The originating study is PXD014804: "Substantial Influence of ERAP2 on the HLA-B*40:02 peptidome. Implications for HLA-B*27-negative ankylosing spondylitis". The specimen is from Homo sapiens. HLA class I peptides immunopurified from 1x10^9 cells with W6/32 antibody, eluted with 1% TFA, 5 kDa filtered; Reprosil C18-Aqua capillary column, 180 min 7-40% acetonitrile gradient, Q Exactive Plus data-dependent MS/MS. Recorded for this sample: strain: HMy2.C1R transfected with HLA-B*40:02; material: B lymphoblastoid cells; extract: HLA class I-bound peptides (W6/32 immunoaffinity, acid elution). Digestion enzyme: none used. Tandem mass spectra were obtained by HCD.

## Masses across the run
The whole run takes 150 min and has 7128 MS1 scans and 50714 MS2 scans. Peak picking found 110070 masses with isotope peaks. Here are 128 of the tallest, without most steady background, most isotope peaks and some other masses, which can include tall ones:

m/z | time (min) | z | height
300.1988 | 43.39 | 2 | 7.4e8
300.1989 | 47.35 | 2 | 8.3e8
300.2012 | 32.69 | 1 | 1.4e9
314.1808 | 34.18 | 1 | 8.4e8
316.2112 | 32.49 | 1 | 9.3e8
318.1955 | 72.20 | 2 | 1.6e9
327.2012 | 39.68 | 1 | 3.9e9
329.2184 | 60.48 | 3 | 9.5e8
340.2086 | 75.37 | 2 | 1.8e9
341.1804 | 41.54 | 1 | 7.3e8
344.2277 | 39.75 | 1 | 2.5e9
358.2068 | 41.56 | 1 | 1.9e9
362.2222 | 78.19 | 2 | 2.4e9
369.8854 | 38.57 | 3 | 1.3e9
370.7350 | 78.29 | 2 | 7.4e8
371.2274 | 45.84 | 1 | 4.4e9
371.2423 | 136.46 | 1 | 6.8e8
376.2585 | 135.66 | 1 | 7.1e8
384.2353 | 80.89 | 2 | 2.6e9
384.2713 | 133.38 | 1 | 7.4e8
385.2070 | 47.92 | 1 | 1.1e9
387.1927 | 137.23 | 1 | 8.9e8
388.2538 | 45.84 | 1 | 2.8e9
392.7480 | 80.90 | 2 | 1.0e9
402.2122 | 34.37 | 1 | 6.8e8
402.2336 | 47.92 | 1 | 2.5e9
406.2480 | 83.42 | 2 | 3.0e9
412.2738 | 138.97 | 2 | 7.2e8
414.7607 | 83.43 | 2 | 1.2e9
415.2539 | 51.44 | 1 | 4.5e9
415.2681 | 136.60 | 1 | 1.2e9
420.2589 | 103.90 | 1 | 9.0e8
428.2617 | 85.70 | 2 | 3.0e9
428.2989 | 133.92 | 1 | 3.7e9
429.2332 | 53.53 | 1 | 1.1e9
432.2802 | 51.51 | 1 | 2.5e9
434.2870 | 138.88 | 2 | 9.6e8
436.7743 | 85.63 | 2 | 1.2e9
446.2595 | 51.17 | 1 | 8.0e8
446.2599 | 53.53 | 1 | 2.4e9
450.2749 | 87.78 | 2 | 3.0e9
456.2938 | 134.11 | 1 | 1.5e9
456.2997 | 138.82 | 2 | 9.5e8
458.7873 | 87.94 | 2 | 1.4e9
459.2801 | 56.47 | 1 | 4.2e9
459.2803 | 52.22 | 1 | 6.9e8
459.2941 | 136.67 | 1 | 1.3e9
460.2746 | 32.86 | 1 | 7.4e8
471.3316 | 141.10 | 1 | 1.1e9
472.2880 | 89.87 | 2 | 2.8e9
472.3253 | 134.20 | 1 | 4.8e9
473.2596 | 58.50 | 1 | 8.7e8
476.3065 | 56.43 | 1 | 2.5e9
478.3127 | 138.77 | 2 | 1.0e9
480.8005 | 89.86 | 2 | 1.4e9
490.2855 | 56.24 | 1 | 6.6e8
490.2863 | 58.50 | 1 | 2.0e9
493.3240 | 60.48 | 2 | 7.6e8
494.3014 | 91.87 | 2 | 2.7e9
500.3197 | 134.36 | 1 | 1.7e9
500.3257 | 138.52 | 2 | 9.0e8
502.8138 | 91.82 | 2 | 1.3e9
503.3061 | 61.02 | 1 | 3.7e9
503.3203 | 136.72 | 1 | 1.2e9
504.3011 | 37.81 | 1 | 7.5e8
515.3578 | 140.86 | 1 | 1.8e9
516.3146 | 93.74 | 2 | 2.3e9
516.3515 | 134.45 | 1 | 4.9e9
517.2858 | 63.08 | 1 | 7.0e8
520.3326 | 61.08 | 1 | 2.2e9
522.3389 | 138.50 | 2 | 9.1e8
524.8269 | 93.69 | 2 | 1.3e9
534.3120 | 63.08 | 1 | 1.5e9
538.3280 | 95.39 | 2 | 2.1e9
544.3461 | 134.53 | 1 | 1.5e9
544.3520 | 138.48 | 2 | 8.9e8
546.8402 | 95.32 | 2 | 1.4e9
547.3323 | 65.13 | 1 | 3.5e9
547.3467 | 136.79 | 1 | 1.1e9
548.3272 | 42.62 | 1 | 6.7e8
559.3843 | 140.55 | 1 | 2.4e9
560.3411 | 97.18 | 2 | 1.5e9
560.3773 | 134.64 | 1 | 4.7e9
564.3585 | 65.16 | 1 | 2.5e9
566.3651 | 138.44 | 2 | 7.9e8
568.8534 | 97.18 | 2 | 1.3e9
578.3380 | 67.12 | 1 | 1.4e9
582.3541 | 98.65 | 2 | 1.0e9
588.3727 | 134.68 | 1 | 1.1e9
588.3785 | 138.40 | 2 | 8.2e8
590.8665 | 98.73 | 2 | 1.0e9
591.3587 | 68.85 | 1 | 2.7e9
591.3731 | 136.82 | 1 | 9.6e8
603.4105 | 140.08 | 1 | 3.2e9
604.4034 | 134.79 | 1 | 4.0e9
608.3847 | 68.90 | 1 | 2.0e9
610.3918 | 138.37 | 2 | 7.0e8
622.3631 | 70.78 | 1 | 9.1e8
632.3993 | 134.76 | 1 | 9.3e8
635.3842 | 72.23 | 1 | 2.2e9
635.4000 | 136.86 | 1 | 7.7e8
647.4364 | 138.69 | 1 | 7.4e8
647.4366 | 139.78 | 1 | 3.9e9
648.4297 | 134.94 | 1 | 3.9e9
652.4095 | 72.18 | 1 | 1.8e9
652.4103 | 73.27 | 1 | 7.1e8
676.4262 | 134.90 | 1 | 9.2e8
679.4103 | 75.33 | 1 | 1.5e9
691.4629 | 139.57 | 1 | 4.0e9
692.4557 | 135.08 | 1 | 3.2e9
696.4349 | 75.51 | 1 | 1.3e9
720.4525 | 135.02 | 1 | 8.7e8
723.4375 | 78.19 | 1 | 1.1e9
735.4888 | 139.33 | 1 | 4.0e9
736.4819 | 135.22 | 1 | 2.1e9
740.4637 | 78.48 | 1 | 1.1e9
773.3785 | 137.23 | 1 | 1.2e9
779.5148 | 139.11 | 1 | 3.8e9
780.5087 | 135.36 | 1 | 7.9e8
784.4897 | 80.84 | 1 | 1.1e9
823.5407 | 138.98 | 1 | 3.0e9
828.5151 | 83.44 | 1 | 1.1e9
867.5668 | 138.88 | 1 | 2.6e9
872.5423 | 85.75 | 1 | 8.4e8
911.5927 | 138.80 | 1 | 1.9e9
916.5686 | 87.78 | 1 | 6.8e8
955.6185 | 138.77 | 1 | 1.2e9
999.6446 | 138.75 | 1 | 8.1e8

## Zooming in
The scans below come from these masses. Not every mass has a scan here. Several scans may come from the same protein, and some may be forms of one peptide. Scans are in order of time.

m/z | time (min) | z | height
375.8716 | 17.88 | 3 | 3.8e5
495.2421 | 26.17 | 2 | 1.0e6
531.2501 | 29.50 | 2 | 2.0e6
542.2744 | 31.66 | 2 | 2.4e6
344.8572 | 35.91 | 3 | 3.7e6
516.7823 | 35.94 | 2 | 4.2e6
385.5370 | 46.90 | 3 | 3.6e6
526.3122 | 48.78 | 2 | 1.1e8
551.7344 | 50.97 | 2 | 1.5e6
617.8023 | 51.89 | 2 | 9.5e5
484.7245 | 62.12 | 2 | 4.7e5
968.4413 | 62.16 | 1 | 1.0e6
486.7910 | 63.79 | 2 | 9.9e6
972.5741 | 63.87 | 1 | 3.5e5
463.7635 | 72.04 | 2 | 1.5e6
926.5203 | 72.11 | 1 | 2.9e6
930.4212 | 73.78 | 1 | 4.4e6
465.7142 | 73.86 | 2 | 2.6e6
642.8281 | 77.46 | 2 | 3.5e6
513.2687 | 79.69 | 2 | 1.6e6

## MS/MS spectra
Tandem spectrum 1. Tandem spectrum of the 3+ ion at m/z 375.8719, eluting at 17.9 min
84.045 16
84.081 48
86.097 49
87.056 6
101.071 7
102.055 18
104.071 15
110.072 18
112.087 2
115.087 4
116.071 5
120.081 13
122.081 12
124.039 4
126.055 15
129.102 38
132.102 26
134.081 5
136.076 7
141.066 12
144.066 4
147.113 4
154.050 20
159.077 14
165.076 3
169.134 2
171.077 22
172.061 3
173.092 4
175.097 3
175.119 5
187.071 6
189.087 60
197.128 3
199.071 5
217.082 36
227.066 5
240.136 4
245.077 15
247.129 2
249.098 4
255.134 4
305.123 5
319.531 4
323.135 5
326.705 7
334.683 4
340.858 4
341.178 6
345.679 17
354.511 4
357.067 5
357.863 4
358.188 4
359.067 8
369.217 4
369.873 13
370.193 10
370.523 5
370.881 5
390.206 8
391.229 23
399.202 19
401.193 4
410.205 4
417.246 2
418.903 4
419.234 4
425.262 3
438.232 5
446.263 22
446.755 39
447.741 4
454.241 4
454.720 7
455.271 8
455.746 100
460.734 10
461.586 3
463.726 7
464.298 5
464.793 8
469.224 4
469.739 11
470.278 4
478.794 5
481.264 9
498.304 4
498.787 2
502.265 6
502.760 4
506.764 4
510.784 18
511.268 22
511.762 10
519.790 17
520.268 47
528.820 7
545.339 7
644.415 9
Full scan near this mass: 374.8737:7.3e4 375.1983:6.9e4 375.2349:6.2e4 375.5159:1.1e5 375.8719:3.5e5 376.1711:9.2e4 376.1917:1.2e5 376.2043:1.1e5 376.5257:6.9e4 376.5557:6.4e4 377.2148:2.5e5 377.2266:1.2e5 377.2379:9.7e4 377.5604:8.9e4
Putative peptide: SEQHVKREL, probability 0.80
Assigned peaks: 132.102: y1 | 417.246: y3 | 545.339: y4 | 644.415: y5 | 455.271: y7²⁺ | 519.790: y8²⁺ | 217.082: b2 | 446.263: y7-H2O²⁺ | 446.755: y7-NH3²⁺ | 510.784: y8-H2O²⁺ | 199.071: b2-H2O | 189.087: a2 | 369.873: p-H2O³⁺ | 370.193: p-NH3³⁺ | 84.045: imm(E-H2O) | 84.081: imm(K-NH3) | 86.097: imm(L/I) | 101.071: imm(Q) | 102.055: imm(E) | 110.072: imm(H) | 112.087: imm(R-NH3)

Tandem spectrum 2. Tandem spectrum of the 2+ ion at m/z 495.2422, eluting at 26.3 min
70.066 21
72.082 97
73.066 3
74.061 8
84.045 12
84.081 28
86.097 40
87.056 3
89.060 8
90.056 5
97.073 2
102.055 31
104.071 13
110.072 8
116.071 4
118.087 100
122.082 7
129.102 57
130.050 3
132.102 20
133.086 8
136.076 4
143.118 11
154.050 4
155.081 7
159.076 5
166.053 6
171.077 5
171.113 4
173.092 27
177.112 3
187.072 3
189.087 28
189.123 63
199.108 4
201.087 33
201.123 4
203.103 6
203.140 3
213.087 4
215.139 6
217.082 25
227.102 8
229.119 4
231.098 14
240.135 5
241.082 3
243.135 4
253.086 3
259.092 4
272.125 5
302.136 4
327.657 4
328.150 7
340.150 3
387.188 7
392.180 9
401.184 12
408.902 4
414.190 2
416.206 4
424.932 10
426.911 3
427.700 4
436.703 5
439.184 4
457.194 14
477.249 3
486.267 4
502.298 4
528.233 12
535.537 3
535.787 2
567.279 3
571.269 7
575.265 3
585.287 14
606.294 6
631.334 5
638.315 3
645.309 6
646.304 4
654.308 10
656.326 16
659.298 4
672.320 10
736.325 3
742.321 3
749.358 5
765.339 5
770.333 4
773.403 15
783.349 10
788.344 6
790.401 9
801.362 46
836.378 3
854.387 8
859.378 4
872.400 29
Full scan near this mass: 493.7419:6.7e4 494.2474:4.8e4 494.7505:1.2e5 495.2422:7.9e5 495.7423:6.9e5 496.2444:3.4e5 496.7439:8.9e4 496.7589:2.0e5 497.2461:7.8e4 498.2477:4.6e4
Putative peptide: SEKPETEAV, probability 0.99
Assigned peaks: 118.087: y1 | 189.123: y2 | 645.309: y6 | 773.403: y7 | 217.082: b2 | 571.269: b5 | 672.320: b6 | 801.362: b7 | 401.184: b7²⁺ | 872.400: b8 | 436.703: b8²⁺ | 171.113: y2-H2O | 328.150: b3-NH3 | 654.308: b6-H2O | 327.657: b6-H2O²⁺ | 783.349: b7-H2O | 392.180: b7-H2O²⁺ | 854.387: b8-H2O | 427.700: b8-H2O²⁺ | 189.087: a2 | 173.092: internal-EA-CO | 199.108: internal-PE-CO | 201.087: internal-EA | 203.103: internal-ET-CO | 213.087: internal-ET-H2O | 227.102: internal-PE | 231.098: internal-ET | 302.136: internal-TEA | 457.194: internal-PETE | 528.233: internal-PETEA | 70.066: imm(P) | 72.082: imm(V) | 74.061: imm(T) | 84.045: imm(E-H2O) | 84.081: imm(K-NH3) | 102.055: imm(E)

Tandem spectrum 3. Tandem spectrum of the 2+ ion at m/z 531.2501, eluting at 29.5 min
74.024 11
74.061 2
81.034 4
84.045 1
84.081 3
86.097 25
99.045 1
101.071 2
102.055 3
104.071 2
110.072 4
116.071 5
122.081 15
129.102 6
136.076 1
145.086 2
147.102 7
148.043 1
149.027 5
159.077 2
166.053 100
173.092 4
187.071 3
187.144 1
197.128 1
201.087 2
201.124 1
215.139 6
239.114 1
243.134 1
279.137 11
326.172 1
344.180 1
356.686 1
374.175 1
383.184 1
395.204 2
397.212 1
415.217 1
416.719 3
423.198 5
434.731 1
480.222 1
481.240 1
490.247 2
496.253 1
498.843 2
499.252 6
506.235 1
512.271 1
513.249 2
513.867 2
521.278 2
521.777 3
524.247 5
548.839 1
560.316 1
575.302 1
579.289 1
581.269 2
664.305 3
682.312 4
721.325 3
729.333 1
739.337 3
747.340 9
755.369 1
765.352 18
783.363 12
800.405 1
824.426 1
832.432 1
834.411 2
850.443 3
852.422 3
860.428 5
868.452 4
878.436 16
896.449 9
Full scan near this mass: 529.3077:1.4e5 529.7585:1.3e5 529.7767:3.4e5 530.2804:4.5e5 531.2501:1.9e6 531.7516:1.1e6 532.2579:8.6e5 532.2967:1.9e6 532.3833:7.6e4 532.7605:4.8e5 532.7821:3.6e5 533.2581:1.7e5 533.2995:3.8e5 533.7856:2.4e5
Putative peptide: GEVHTGTTIM[Oxidation], probability 0.99
Assigned peaks: 166.053: y1 | 279.137: y2 | 187.071: b2 | 423.198: b4 | 524.247: b5 | 581.269: b6 | 682.312: b7 | 783.363: b8 | 896.449: b9 | 148.043: y1-H2O | 215.139: y2-CH4SO | 575.302: y6-CH4SO | 506.235: b5-H2O | 664.305: b7-H2O | 765.352: b8-H2O | 383.184: b8-H2O²⁺ | 878.436: b9-H2O | 159.077: a2 | 395.204: a4 | 496.253: a5 | 755.369: a8 | 868.452: a9 | 499.252: p-CH4SO²⁺ | 239.114: internal-HT | 74.061: imm(T) | 84.045: imm(E-H2O) | 86.097: imm(L/I) | 102.055: imm(E) | 110.072: imm(H)

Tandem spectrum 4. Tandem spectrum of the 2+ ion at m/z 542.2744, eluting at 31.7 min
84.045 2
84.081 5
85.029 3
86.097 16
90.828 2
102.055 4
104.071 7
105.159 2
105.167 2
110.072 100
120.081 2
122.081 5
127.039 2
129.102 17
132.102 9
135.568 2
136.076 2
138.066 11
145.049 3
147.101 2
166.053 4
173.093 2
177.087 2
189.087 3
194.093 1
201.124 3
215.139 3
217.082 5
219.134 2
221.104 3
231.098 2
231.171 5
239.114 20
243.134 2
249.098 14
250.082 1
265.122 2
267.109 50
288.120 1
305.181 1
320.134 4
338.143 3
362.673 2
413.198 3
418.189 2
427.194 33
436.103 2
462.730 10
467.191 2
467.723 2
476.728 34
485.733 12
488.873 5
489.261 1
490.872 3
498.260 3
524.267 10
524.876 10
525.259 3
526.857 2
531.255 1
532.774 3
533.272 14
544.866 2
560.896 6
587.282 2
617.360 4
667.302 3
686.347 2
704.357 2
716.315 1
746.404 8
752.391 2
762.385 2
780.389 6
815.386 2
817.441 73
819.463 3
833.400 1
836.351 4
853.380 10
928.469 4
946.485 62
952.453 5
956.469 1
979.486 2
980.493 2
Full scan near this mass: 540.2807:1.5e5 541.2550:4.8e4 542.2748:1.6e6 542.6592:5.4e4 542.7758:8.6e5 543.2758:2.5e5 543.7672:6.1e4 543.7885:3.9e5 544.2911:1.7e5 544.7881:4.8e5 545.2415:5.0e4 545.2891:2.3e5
Putative peptide: HEAERTEVL, probability 0.99
Assigned peaks: 132.102: y1 | 231.171: y2 | 617.360: y5 | 746.404: y6 | 817.441: y7 | 946.485: y8 | 267.109: b2 | 338.143: b3 | 467.191: b4 | 362.673: b6²⁺ | 853.380: b7 | 427.194: b7²⁺ | 952.453: b8 | 476.728: b8²⁺ | 928.469: y8-H2O | 249.098: b2-H2O | 320.134: b3-H2O | 836.351: b7-NH3 | 418.189: b7-H2O²⁺ | 467.723: b8-H2O²⁺ | 239.114: a2 | 533.272: p-H2O²⁺ | 231.098: internal-TE | 84.045: imm(E-H2O) | 86.097: imm(L/I) | 102.055: imm(E) | 110.072: imm(H)

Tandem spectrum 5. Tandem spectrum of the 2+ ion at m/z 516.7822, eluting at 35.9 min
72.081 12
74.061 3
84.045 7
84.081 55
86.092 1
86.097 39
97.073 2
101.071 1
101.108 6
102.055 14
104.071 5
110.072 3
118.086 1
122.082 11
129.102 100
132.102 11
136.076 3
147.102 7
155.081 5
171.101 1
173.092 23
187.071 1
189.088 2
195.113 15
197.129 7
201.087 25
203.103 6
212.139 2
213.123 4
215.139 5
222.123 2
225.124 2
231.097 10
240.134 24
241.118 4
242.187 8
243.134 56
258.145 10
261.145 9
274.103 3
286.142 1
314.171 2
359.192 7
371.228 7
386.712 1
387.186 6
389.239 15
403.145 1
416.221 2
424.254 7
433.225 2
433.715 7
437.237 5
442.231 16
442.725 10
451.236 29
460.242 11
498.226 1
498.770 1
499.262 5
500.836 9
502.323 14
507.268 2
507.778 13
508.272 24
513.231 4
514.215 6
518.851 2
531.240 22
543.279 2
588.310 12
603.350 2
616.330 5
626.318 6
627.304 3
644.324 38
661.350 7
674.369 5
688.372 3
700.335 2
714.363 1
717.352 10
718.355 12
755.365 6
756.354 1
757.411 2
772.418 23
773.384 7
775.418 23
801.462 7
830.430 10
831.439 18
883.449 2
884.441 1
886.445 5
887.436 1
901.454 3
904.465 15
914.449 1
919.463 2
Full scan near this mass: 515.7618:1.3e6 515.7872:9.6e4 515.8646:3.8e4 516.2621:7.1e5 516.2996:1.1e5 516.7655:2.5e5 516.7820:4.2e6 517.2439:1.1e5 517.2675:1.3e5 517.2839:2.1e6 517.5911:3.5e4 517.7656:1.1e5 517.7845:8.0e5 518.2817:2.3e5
Putative peptide: KETGDIKEL, probability 0.99
Assigned peaks: 132.102: y1 | 261.145: y2 | 389.239: y3 | 502.323: y4 | 674.369: y6 | 775.418: y7 | 904.465: y8 | 258.145: b2 | 359.192: b3 | 531.240: b5 | 644.324: b6 | 772.418: b7 | 386.712: b7²⁺ | 901.454: b8 | 451.236: b8²⁺ | 243.134: y2-H2O | 371.228: y3-H2O | 757.411: y7-H2O | 886.445: y8-H2O | 887.436: y8-NH3 | 240.134: b2-H2O | 241.118: b2-NH3 | 513.231: b5-H2O | 514.215: b5-NH3 | 626.318: b6-H2O | 627.304: b6-NH3 | 883.449: b8-H2O | 884.441: b8-NH3 | 442.231: b8-H2O²⁺ | 442.725: b8-NH3²⁺ | 101.108: a1 | 616.330: a6 | 507.778: p-H2O²⁺ | 508.272: p-NH3²⁺ | 203.103: internal-ET-CO | 231.097: internal-ET | 242.187: internal-IK | 274.103: internal-TGD | 286.142: internal-GDI | 387.186: internal-TGDI | 403.145: internal-ETGD | 74.061: imm(T) | 84.045: imm(E-H2O) | 84.081: imm(K-NH3) | 86.097: imm(L/I) | 102.055: imm(E)

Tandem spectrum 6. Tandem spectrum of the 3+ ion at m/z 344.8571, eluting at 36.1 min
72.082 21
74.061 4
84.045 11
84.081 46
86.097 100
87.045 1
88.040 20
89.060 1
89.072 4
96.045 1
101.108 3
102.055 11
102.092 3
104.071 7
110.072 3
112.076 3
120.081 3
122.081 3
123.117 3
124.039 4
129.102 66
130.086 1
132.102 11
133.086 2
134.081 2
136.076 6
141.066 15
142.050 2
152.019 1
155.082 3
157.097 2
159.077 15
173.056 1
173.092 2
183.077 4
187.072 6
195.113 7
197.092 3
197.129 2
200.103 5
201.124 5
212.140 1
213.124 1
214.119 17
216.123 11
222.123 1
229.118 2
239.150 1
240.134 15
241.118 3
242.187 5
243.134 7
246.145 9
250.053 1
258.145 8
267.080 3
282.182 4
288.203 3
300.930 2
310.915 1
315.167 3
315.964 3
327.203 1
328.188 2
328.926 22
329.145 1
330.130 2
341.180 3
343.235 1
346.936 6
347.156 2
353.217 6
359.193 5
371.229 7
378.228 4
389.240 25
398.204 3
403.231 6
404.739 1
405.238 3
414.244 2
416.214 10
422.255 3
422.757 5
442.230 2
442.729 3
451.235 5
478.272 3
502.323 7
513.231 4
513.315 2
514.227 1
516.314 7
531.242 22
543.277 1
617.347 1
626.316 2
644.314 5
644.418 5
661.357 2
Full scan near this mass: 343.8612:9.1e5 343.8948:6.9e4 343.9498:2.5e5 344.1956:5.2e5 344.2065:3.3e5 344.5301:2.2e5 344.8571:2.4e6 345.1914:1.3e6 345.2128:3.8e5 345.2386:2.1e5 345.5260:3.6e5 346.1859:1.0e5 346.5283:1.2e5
The same neutral mass as scan 5, at another charge and at about the same time. Recurring here: that scan's b2, b3, b5, b8²⁺, y1, y3 and y4.
Putative peptide: KETGDIKEL, probability 0.99
Assigned peaks: 132.102: y1 | 389.240: y3 | 502.323: y4 | 617.347: y5 | 258.145: b2 | 359.193: b3 | 416.214: b4 | 531.242: b5 | 451.235: b8²⁺ | 243.134: y2-H2O | 371.229: y3-H2O | 240.134: b2-H2O | 241.118: b2-NH3 | 341.180: b3-H2O | 398.204: b4-H2O | 513.231: b5-H2O | 626.316: b6-H2O | 442.230: b8-H2O²⁺ | 101.108: a1 | 74.061: imm(T) | 84.045: imm(E-H2O) | 84.081: imm(K-NH3) | 86.097: imm(L/I) | 88.040: imm(D) | 102.055: imm(E)

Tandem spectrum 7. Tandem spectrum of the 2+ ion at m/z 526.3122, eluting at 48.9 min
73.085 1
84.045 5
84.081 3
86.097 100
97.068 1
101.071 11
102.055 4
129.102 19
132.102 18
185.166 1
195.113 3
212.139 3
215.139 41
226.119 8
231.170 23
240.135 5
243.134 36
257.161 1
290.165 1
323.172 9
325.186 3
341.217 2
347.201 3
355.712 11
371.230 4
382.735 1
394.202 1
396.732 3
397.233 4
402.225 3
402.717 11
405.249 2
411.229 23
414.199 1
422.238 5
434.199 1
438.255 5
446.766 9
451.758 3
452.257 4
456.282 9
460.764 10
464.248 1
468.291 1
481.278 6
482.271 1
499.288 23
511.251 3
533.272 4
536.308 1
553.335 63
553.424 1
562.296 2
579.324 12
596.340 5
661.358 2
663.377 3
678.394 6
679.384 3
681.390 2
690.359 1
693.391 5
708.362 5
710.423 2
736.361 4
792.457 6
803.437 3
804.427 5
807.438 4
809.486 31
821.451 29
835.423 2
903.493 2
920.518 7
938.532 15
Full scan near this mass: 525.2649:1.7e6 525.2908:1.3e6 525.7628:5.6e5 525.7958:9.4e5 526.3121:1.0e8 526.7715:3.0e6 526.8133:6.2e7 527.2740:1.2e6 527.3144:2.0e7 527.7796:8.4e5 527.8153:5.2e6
Putative peptide: IEKQPPQVL, probability 0.99
Assigned peaks: 132.102: y1 | 231.170: y2 | 456.282: y4 | 553.335: y5 | 681.390: y6 | 809.486: y7 | 405.249: y7²⁺ | 938.532: y8 | 243.134: b2 | 371.230: b3 | 499.288: b4 | 596.340: b5 | 693.391: b6 | 347.201: b6²⁺ | 821.451: b7 | 411.229: b7²⁺ | 920.518: b8 | 460.764: b8²⁺ | 341.217: y3-H2O | 536.308: y5-NH3 | 792.457: y7-NH3 | 396.732: y7-NH3²⁺ | 481.278: b4-H2O | 803.437: b7-H2O | 804.427: b7-NH3 | 402.225: b7-H2O²⁺ | 402.717: b7-NH3²⁺ | 903.493: b8-NH3 | 451.758: b8-H2O²⁺ | 215.139: a2 | 195.113: internal-PP | 226.119: internal-QP | 257.161: internal-KQ | 323.172: internal-QPP | 325.186: internal-PQV | 422.238: internal-PPQV | 84.045: imm(E-H2O) | 84.081: imm(K-NH3) | 86.097: imm(L/I) | 101.071: imm(Q) | 102.055: imm(E)

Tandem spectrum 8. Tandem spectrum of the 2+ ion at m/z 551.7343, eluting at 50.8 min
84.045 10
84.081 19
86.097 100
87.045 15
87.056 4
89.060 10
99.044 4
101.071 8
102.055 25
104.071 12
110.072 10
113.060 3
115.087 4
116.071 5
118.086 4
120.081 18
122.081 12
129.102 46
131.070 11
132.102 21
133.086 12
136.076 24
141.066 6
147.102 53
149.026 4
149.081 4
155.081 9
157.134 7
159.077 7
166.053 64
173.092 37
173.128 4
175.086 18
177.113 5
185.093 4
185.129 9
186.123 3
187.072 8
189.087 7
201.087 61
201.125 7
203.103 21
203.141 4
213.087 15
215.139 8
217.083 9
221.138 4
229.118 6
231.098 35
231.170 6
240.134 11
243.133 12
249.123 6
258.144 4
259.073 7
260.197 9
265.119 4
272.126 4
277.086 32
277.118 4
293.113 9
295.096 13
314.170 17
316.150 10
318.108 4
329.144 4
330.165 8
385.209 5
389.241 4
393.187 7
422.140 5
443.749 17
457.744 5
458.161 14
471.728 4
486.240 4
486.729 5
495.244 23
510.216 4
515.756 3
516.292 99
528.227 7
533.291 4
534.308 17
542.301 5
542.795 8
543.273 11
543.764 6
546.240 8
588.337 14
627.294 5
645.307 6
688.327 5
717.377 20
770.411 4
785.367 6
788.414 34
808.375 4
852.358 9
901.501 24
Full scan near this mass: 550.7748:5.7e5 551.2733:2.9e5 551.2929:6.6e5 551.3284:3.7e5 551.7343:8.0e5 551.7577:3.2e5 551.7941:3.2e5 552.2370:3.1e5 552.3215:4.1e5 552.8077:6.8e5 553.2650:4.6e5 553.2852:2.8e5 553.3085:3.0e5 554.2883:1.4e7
Putative peptide: TEVTDVYEM[Oxidation], probability 0.99
Assigned peaks: 166.053: y1 | 295.096: y2 | 458.161: y3 | 231.098: b2 | 330.165: b3 | 546.240: b5 | 645.307: b6 | 808.375: b7 | 277.086: y2-H2O | 213.087: b2-H2O | 528.227: b5-H2O | 627.294: b6-H2O | 203.103: a2 | 84.045: imm(E-H2O) | 102.055: imm(E) | 136.076: imm(Y)

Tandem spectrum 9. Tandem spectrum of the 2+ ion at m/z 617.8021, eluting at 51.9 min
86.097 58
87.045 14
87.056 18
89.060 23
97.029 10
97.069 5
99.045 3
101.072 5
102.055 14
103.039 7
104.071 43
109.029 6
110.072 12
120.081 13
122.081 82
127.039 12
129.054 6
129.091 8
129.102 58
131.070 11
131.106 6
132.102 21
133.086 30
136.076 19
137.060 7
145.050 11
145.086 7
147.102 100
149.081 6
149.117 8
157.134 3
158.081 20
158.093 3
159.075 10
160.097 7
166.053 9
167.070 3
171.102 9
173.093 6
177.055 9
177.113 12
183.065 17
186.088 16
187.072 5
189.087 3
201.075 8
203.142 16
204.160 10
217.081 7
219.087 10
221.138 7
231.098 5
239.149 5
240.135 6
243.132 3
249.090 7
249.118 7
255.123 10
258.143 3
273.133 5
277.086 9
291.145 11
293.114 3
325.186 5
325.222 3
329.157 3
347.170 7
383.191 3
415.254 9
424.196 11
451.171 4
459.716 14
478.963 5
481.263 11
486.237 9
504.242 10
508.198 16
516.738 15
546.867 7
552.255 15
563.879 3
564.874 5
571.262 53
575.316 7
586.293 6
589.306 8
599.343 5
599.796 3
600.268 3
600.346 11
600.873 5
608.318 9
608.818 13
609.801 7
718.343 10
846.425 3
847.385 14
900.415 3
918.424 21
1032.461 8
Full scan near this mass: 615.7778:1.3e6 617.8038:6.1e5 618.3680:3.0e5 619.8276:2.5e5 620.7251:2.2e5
Putative peptide: M[Oxidation]EKALEEANAL, probability 0.99
Assigned peaks: 132.102: y1 | 203.142: y2 | 277.086: b2 | 589.306: b5 | 718.343: b6 | 847.385: b7 | 424.196: b7²⁺ | 918.424: b8 | 459.716: b8²⁺ | 1032.461: b9 | 516.738: b9²⁺ | 552.255: b10²⁺ | 900.415: b8-H2O | 249.090: a2 | 86.097: imm(L/I) | 87.056: imm(N) | 102.055: imm(E)

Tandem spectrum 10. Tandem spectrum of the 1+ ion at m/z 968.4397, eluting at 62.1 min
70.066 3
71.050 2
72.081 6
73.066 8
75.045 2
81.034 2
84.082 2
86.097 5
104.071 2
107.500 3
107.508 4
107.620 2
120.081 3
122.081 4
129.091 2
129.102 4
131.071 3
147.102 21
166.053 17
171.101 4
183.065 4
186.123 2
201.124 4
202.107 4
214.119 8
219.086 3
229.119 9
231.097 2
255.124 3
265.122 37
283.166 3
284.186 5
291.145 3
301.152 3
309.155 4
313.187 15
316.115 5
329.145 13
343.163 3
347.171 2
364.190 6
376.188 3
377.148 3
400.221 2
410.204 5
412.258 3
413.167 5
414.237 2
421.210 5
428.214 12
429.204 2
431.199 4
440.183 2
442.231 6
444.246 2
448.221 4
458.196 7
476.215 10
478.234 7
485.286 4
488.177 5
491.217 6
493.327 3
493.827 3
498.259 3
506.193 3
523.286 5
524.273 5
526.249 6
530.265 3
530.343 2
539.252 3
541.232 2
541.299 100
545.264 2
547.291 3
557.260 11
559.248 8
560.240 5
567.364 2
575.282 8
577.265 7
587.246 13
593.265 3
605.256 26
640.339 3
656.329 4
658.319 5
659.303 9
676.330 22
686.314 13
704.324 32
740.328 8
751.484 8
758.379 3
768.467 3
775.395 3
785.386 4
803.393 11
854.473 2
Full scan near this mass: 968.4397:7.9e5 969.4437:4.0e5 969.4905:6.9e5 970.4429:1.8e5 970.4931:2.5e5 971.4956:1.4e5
Putative peptide: VEFDGGVVM[Oxidation], probability 0.99
Assigned peaks: 166.053: y1 | 265.122: y2 | 364.190: y3 | 421.210: y4 | 478.234: y5 | 593.265: y6 | 740.328: y7 | 229.119: b2 | 376.188: b3 | 491.217: b4 | 605.256: b6 | 704.324: b7 | 803.393: b8 | 414.237: y5-CH4SO | 587.246: b6-H2O | 686.314: b7-H2O | 785.386: b8-H2O | 201.124: a2 | 577.265: a6 | 676.330: a7 | 775.395: a8 | 214.119: internal-GGV | 313.187: internal-GGVV | 329.145: internal-DGGV | 377.148: internal-FDGG | 72.081: imm(V) | 120.081: imm(F)

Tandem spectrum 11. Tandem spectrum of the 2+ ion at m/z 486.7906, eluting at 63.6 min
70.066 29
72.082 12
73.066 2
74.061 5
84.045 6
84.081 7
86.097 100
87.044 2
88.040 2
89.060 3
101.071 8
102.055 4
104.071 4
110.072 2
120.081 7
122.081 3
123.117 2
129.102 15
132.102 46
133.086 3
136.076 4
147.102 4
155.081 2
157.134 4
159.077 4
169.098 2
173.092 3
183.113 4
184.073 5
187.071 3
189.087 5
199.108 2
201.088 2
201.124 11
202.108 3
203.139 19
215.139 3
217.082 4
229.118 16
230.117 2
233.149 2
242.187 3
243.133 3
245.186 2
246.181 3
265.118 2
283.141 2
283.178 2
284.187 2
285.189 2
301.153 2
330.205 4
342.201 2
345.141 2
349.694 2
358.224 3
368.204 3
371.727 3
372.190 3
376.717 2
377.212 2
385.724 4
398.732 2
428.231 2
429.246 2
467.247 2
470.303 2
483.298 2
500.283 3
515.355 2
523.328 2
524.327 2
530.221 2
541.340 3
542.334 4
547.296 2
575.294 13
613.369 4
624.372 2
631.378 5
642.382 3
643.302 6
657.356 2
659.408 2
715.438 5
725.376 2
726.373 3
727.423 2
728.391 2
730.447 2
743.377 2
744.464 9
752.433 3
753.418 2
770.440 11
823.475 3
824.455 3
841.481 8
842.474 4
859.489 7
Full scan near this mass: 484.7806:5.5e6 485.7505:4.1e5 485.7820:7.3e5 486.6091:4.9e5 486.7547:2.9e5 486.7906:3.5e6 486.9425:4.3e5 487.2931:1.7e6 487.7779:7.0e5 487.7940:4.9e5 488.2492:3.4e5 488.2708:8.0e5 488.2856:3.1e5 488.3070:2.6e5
Putative peptide: LDLKATQAL, probability 0.99
Assigned peaks: 132.102: y1 | 203.139: y2 | 631.378: y6 | 744.464: y7 | 859.489: y8 | 229.118: b2 | 342.201: b3 | 541.340: b5 | 642.382: b6 | 770.440: b7 | 385.724: b7²⁺ | 841.481: b8 | 613.369: y6-H2O | 523.328: b5-H2O | 624.372: b6-H2O | 752.433: b7-H2O | 753.418: b7-NH3 | 376.717: b7-H2O²⁺ | 377.212: b7-NH3²⁺ | 823.475: b8-H2O | 824.455: b8-NH3 | 201.124: a2 | 155.081: internal-AT-H2O | 173.092: internal-AT | 242.187: internal-LK | 283.141: internal-ATQ-H2O | 301.153: internal-ATQ | 372.190: internal-ATQA | 429.246: internal-KATQ | 74.061: imm(T) | 84.045: imm(Q-NH3) | 84.081: imm(K-NH3) | 86.097: imm(L/I) | 88.040: imm(D) | 101.071: imm(Q)

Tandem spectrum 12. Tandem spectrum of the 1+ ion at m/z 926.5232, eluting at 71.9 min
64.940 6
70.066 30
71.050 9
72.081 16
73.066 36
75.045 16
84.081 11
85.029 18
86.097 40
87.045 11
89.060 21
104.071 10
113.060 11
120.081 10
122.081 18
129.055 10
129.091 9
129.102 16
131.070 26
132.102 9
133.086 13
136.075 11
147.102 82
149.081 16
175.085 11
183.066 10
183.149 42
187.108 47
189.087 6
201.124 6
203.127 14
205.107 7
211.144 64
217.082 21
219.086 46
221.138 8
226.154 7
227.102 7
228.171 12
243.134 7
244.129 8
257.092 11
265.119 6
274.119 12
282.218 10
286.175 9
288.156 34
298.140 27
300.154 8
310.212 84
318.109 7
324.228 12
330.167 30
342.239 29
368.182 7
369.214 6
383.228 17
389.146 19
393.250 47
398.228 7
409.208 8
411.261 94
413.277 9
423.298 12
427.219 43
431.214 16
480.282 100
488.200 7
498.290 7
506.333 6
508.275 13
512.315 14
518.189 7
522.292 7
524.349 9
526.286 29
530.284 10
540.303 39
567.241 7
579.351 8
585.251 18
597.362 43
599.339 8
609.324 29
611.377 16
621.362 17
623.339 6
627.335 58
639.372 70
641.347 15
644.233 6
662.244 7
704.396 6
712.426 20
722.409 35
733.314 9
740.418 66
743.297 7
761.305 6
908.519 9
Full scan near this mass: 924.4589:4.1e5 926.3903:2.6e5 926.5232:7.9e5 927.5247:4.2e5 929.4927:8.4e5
Putative peptide: SELPIVTPA, probability 0.95
Assigned peaks: 187.108: y2 | 288.156: y3 | 597.362: y6 | 217.082: b2 | 330.167: b3 | 427.219: b4 | 540.303: b5 | 639.372: b6 | 740.418: b7 | 369.214: y4-H2O | 579.351: y6-H2O | 409.208: b4-H2O | 522.292: b5-H2O | 621.362: b6-H2O | 722.409: b7-H2O | 189.087: a2 | 611.377: a6 | 712.426: a7 | 310.212: internal-PIV | 324.228: internal-LPI | 411.261: internal-PIVT | 423.298: internal-LPIV | 70.066: imm(P) | 72.081: imm(V) | 86.097: imm(L/I)

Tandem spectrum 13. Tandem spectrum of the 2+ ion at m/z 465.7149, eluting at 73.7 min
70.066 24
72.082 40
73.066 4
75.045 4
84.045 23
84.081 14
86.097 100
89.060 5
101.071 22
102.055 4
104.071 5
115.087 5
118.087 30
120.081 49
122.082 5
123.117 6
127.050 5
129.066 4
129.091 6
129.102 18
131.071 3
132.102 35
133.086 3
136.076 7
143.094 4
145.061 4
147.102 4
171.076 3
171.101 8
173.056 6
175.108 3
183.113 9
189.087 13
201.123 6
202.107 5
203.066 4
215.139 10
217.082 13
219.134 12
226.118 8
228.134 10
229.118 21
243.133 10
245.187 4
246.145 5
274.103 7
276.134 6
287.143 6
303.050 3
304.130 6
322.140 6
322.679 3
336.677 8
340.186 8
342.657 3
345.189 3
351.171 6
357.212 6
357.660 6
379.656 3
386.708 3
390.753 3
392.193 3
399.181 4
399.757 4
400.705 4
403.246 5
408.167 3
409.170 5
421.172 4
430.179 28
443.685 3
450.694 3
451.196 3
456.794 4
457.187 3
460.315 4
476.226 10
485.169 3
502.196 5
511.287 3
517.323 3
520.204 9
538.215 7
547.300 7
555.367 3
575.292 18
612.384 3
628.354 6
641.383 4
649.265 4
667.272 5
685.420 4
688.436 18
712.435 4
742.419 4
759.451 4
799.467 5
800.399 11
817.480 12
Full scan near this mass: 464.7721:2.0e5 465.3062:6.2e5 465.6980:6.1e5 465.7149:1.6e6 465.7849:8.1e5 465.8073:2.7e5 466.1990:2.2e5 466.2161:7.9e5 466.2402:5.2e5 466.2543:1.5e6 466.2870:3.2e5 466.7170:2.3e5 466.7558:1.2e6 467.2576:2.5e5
Putative peptide: SEGYTFQV, probability 0.98
Assigned peaks: 118.087: y1 | 246.145: y2 | 217.082: b2 | 274.103: b3 | 538.215: b5 | 228.134: y2-H2O | 229.118: y2-NH3 | 520.204: b5-H2O | 667.272: b6-H2O | 189.087: a2 | 304.130: internal-GYT-H2O | 322.140: internal-GYT | 72.082: imm(V) | 84.045: imm(E-H2O) | 101.071: imm(Q) | 102.055: imm(E) | 120.081: imm(F) | 136.076: imm(Y)

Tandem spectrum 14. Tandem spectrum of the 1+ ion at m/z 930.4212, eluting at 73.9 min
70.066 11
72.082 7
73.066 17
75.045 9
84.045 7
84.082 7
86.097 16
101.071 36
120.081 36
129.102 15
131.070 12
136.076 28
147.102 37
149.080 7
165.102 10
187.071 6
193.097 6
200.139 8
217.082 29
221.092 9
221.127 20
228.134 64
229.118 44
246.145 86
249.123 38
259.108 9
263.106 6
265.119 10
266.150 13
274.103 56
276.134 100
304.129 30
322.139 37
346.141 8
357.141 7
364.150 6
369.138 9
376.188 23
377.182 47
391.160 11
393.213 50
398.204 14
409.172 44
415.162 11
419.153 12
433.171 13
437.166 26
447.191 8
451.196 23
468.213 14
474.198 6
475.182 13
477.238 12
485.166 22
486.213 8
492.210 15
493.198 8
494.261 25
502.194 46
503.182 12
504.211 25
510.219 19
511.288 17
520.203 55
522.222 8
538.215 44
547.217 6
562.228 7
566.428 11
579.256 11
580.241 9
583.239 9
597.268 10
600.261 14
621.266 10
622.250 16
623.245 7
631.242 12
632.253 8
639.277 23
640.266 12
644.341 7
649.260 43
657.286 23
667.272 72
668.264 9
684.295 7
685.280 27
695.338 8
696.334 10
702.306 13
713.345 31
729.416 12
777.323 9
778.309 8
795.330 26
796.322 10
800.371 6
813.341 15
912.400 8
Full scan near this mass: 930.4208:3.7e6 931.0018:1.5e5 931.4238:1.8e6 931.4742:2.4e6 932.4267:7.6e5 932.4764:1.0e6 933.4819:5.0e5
The same neutral mass as scan 13, in a different charge state and at about the same time. Recurring here: that scan's b2, b3, b5 and y2.
Putative peptide: SEGYTFQV, probability 0.99
Assigned peaks: 246.145: y2 | 393.213: y3 | 494.261: y4 | 217.082: b2 | 274.103: b3 | 437.166: b4 | 538.215: b5 | 685.280: b6 | 813.341: b7 | 228.134: y2-H2O | 477.238: y4-NH3 | 696.334: y6-H2O | 419.153: b4-H2O | 520.203: b5-H2O | 667.272: b6-H2O | 795.330: b7-H2O | 796.322: b7-NH3 | 409.172: a4 | 510.219: a5 | 657.286: a6 | 304.129: internal-GYT-H2O | 322.139: internal-GYT | 377.182: internal-TFQ | 72.082: imm(V) | 84.045: imm(E-H2O) | 101.071: imm(Q) | 120.081: imm(F) | 136.076: imm(Y)

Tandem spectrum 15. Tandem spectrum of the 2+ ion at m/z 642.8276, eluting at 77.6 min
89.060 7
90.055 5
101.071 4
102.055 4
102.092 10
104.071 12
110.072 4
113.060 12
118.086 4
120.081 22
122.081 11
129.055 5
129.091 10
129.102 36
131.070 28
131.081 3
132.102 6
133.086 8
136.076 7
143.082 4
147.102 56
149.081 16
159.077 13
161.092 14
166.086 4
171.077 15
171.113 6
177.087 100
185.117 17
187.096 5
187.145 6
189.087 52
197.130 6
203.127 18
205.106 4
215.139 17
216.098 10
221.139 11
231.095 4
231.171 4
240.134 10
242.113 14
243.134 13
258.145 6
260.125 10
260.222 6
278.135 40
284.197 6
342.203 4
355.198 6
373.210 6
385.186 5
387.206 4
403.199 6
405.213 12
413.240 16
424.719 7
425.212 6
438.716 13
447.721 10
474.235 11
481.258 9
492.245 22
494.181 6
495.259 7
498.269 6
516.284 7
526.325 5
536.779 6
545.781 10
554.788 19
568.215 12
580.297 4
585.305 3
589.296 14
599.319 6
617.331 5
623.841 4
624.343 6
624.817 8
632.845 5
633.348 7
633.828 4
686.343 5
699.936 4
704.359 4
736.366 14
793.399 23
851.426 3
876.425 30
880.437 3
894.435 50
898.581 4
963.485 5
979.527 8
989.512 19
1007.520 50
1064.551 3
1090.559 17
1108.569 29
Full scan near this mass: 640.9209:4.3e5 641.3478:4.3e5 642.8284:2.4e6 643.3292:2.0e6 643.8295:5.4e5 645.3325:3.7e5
Putative peptide: KEFSPFGTITSA, probability 0.99
Assigned peaks: 90.055: y1 | 177.087: y2 | 278.135: y3 | 880.437: y9 | 258.145: b2 | 405.213: b3 | 492.245: b4 | 589.296: b5 | 736.366: b6 | 894.435: b8 | 447.721: b8²⁺ | 1007.520: b9 | 1108.569: b10 | 554.788: b10²⁺ | 159.077: y2-H2O | 260.125: y3-H2O | 373.210: y4-H2O | 240.134: b2-H2O | 387.206: b3-H2O | 474.235: b4-H2O | 876.425: b8-H2O | 438.716: b8-H2O²⁺ | 989.512: b9-H2O | 495.259: b9-H2O²⁺ | 1090.559: b10-H2O | 545.781: b10-H2O²⁺ | 979.527: a9 | 633.828: p-H2O²⁺ | 161.092: internal-TS-CO | 171.077: internal-TS-H2O | 187.145: internal-TI-CO | 189.087: internal-TS | 197.130: internal-TI-H2O | 215.139: internal-TI | 403.199: internal-PFGT | 516.284: internal-PFGTI | 617.331: internal-PFGTIT | 102.055: imm(E) | 120.081: imm(F)

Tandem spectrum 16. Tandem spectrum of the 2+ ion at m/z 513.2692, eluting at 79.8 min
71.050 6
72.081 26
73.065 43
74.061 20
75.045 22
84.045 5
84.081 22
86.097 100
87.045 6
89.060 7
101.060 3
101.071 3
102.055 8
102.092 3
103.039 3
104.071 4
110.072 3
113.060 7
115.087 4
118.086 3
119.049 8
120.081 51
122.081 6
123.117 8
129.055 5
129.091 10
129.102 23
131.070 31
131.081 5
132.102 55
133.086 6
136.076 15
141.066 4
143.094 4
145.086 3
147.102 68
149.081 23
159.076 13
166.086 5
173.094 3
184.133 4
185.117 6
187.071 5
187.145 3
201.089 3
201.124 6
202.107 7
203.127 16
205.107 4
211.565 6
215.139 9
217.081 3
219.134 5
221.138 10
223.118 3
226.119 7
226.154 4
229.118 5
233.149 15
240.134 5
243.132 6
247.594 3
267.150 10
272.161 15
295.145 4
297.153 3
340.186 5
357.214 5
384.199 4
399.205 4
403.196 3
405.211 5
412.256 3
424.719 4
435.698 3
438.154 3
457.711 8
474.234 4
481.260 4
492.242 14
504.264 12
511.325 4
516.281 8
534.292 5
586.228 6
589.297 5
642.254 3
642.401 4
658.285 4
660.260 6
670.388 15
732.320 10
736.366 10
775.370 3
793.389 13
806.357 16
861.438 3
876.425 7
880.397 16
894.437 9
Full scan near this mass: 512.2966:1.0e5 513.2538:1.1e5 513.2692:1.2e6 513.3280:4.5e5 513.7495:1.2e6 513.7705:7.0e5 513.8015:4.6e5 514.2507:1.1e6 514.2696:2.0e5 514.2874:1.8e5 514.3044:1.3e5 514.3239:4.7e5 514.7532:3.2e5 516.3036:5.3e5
Compared with scan 15, this peptide measures about 259.12 Da lighter. Recurring here: that scan's b3, b4, b5, b6 and b8.
Putative peptide: KEFSPFGTI, probability 0.99
Assigned peaks: 132.102: y1 | 233.149: y2 | 534.292: y5 | 405.211: b3 | 492.242: b4 | 589.297: b5 | 736.366: b6 | 793.389: b7 | 894.437: b8 | 215.139: y2-H2O | 272.161: y3-H2O | 516.281: y5-H2O | 240.134: b2-H2O | 474.234: b4-H2O | 775.370: b7-H2O | 876.425: b8-H2O | 504.264: p-H2O²⁺ | 403.196: internal-PFGT | 74.061: imm(T) | 84.045: imm(E-H2O) | 84.081: imm(K-NH3) | 86.097: imm(L/I) | 102.055: imm(E) | 120.081: imm(F)

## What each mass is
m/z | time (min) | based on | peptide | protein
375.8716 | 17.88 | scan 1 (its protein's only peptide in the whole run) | SEQHVKREL (uncertain) | GOLGA2, if the peptide is right (rests on one peptide)
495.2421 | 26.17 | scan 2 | SEKPETEAV | SPTBN1
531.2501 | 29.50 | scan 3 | GEVHTGTTIM[Oxidation] | PSMB9
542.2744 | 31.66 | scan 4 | HEAERTEVL | CNTROB
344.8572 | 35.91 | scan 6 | KETGDIKEL | SQLE
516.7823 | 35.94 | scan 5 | KETGDIKEL | SQLE
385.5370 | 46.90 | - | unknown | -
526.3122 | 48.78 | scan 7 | IEKQPPQVL | STAT5A (or a close relative)
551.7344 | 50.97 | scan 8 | TEVTDVYEM[Oxidation] | CCDC28B
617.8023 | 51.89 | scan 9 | M[Oxidation]EKALEEANAL | STK17A
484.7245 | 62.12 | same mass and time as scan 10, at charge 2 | VEFDGGVVM[Oxidation] | PSMB9
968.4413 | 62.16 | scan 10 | VEFDGGVVM[Oxidation] | PSMB9
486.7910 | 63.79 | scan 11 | LDLKATQAL | EIF4A1
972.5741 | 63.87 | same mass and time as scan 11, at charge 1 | LDLKATQAL | EIF4A1
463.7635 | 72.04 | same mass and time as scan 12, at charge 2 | SELPIVTPA | KPNA2
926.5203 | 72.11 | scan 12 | SELPIVTPA | KPNA2
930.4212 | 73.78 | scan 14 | SEGYTFQV | KPNA2
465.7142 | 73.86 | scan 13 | SEGYTFQV | KPNA2
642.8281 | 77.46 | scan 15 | KEFSPFGTITSA | PABPC1
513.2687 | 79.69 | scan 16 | KEFSPFGTI | PABPC1

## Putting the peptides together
- Scans 3 and 10: 2 peptides of Proteasome subunit beta type-9 (PSMB9, P28065). These scans cover residues 15-24 and 26-34 of its 219 residues.
- Scans 12, 13 and 14: 2 peptides of Importin subunit alpha-1 (KPNA2, P52292). These scans cover residues 305-313 and 512-519 of its 529 residues.
- Scans 15 and 16: 2 peptides of Polyadenylate-binding protein 1 (PABPC1, P11940). These scans cover residues 312-323 of its 636 residues.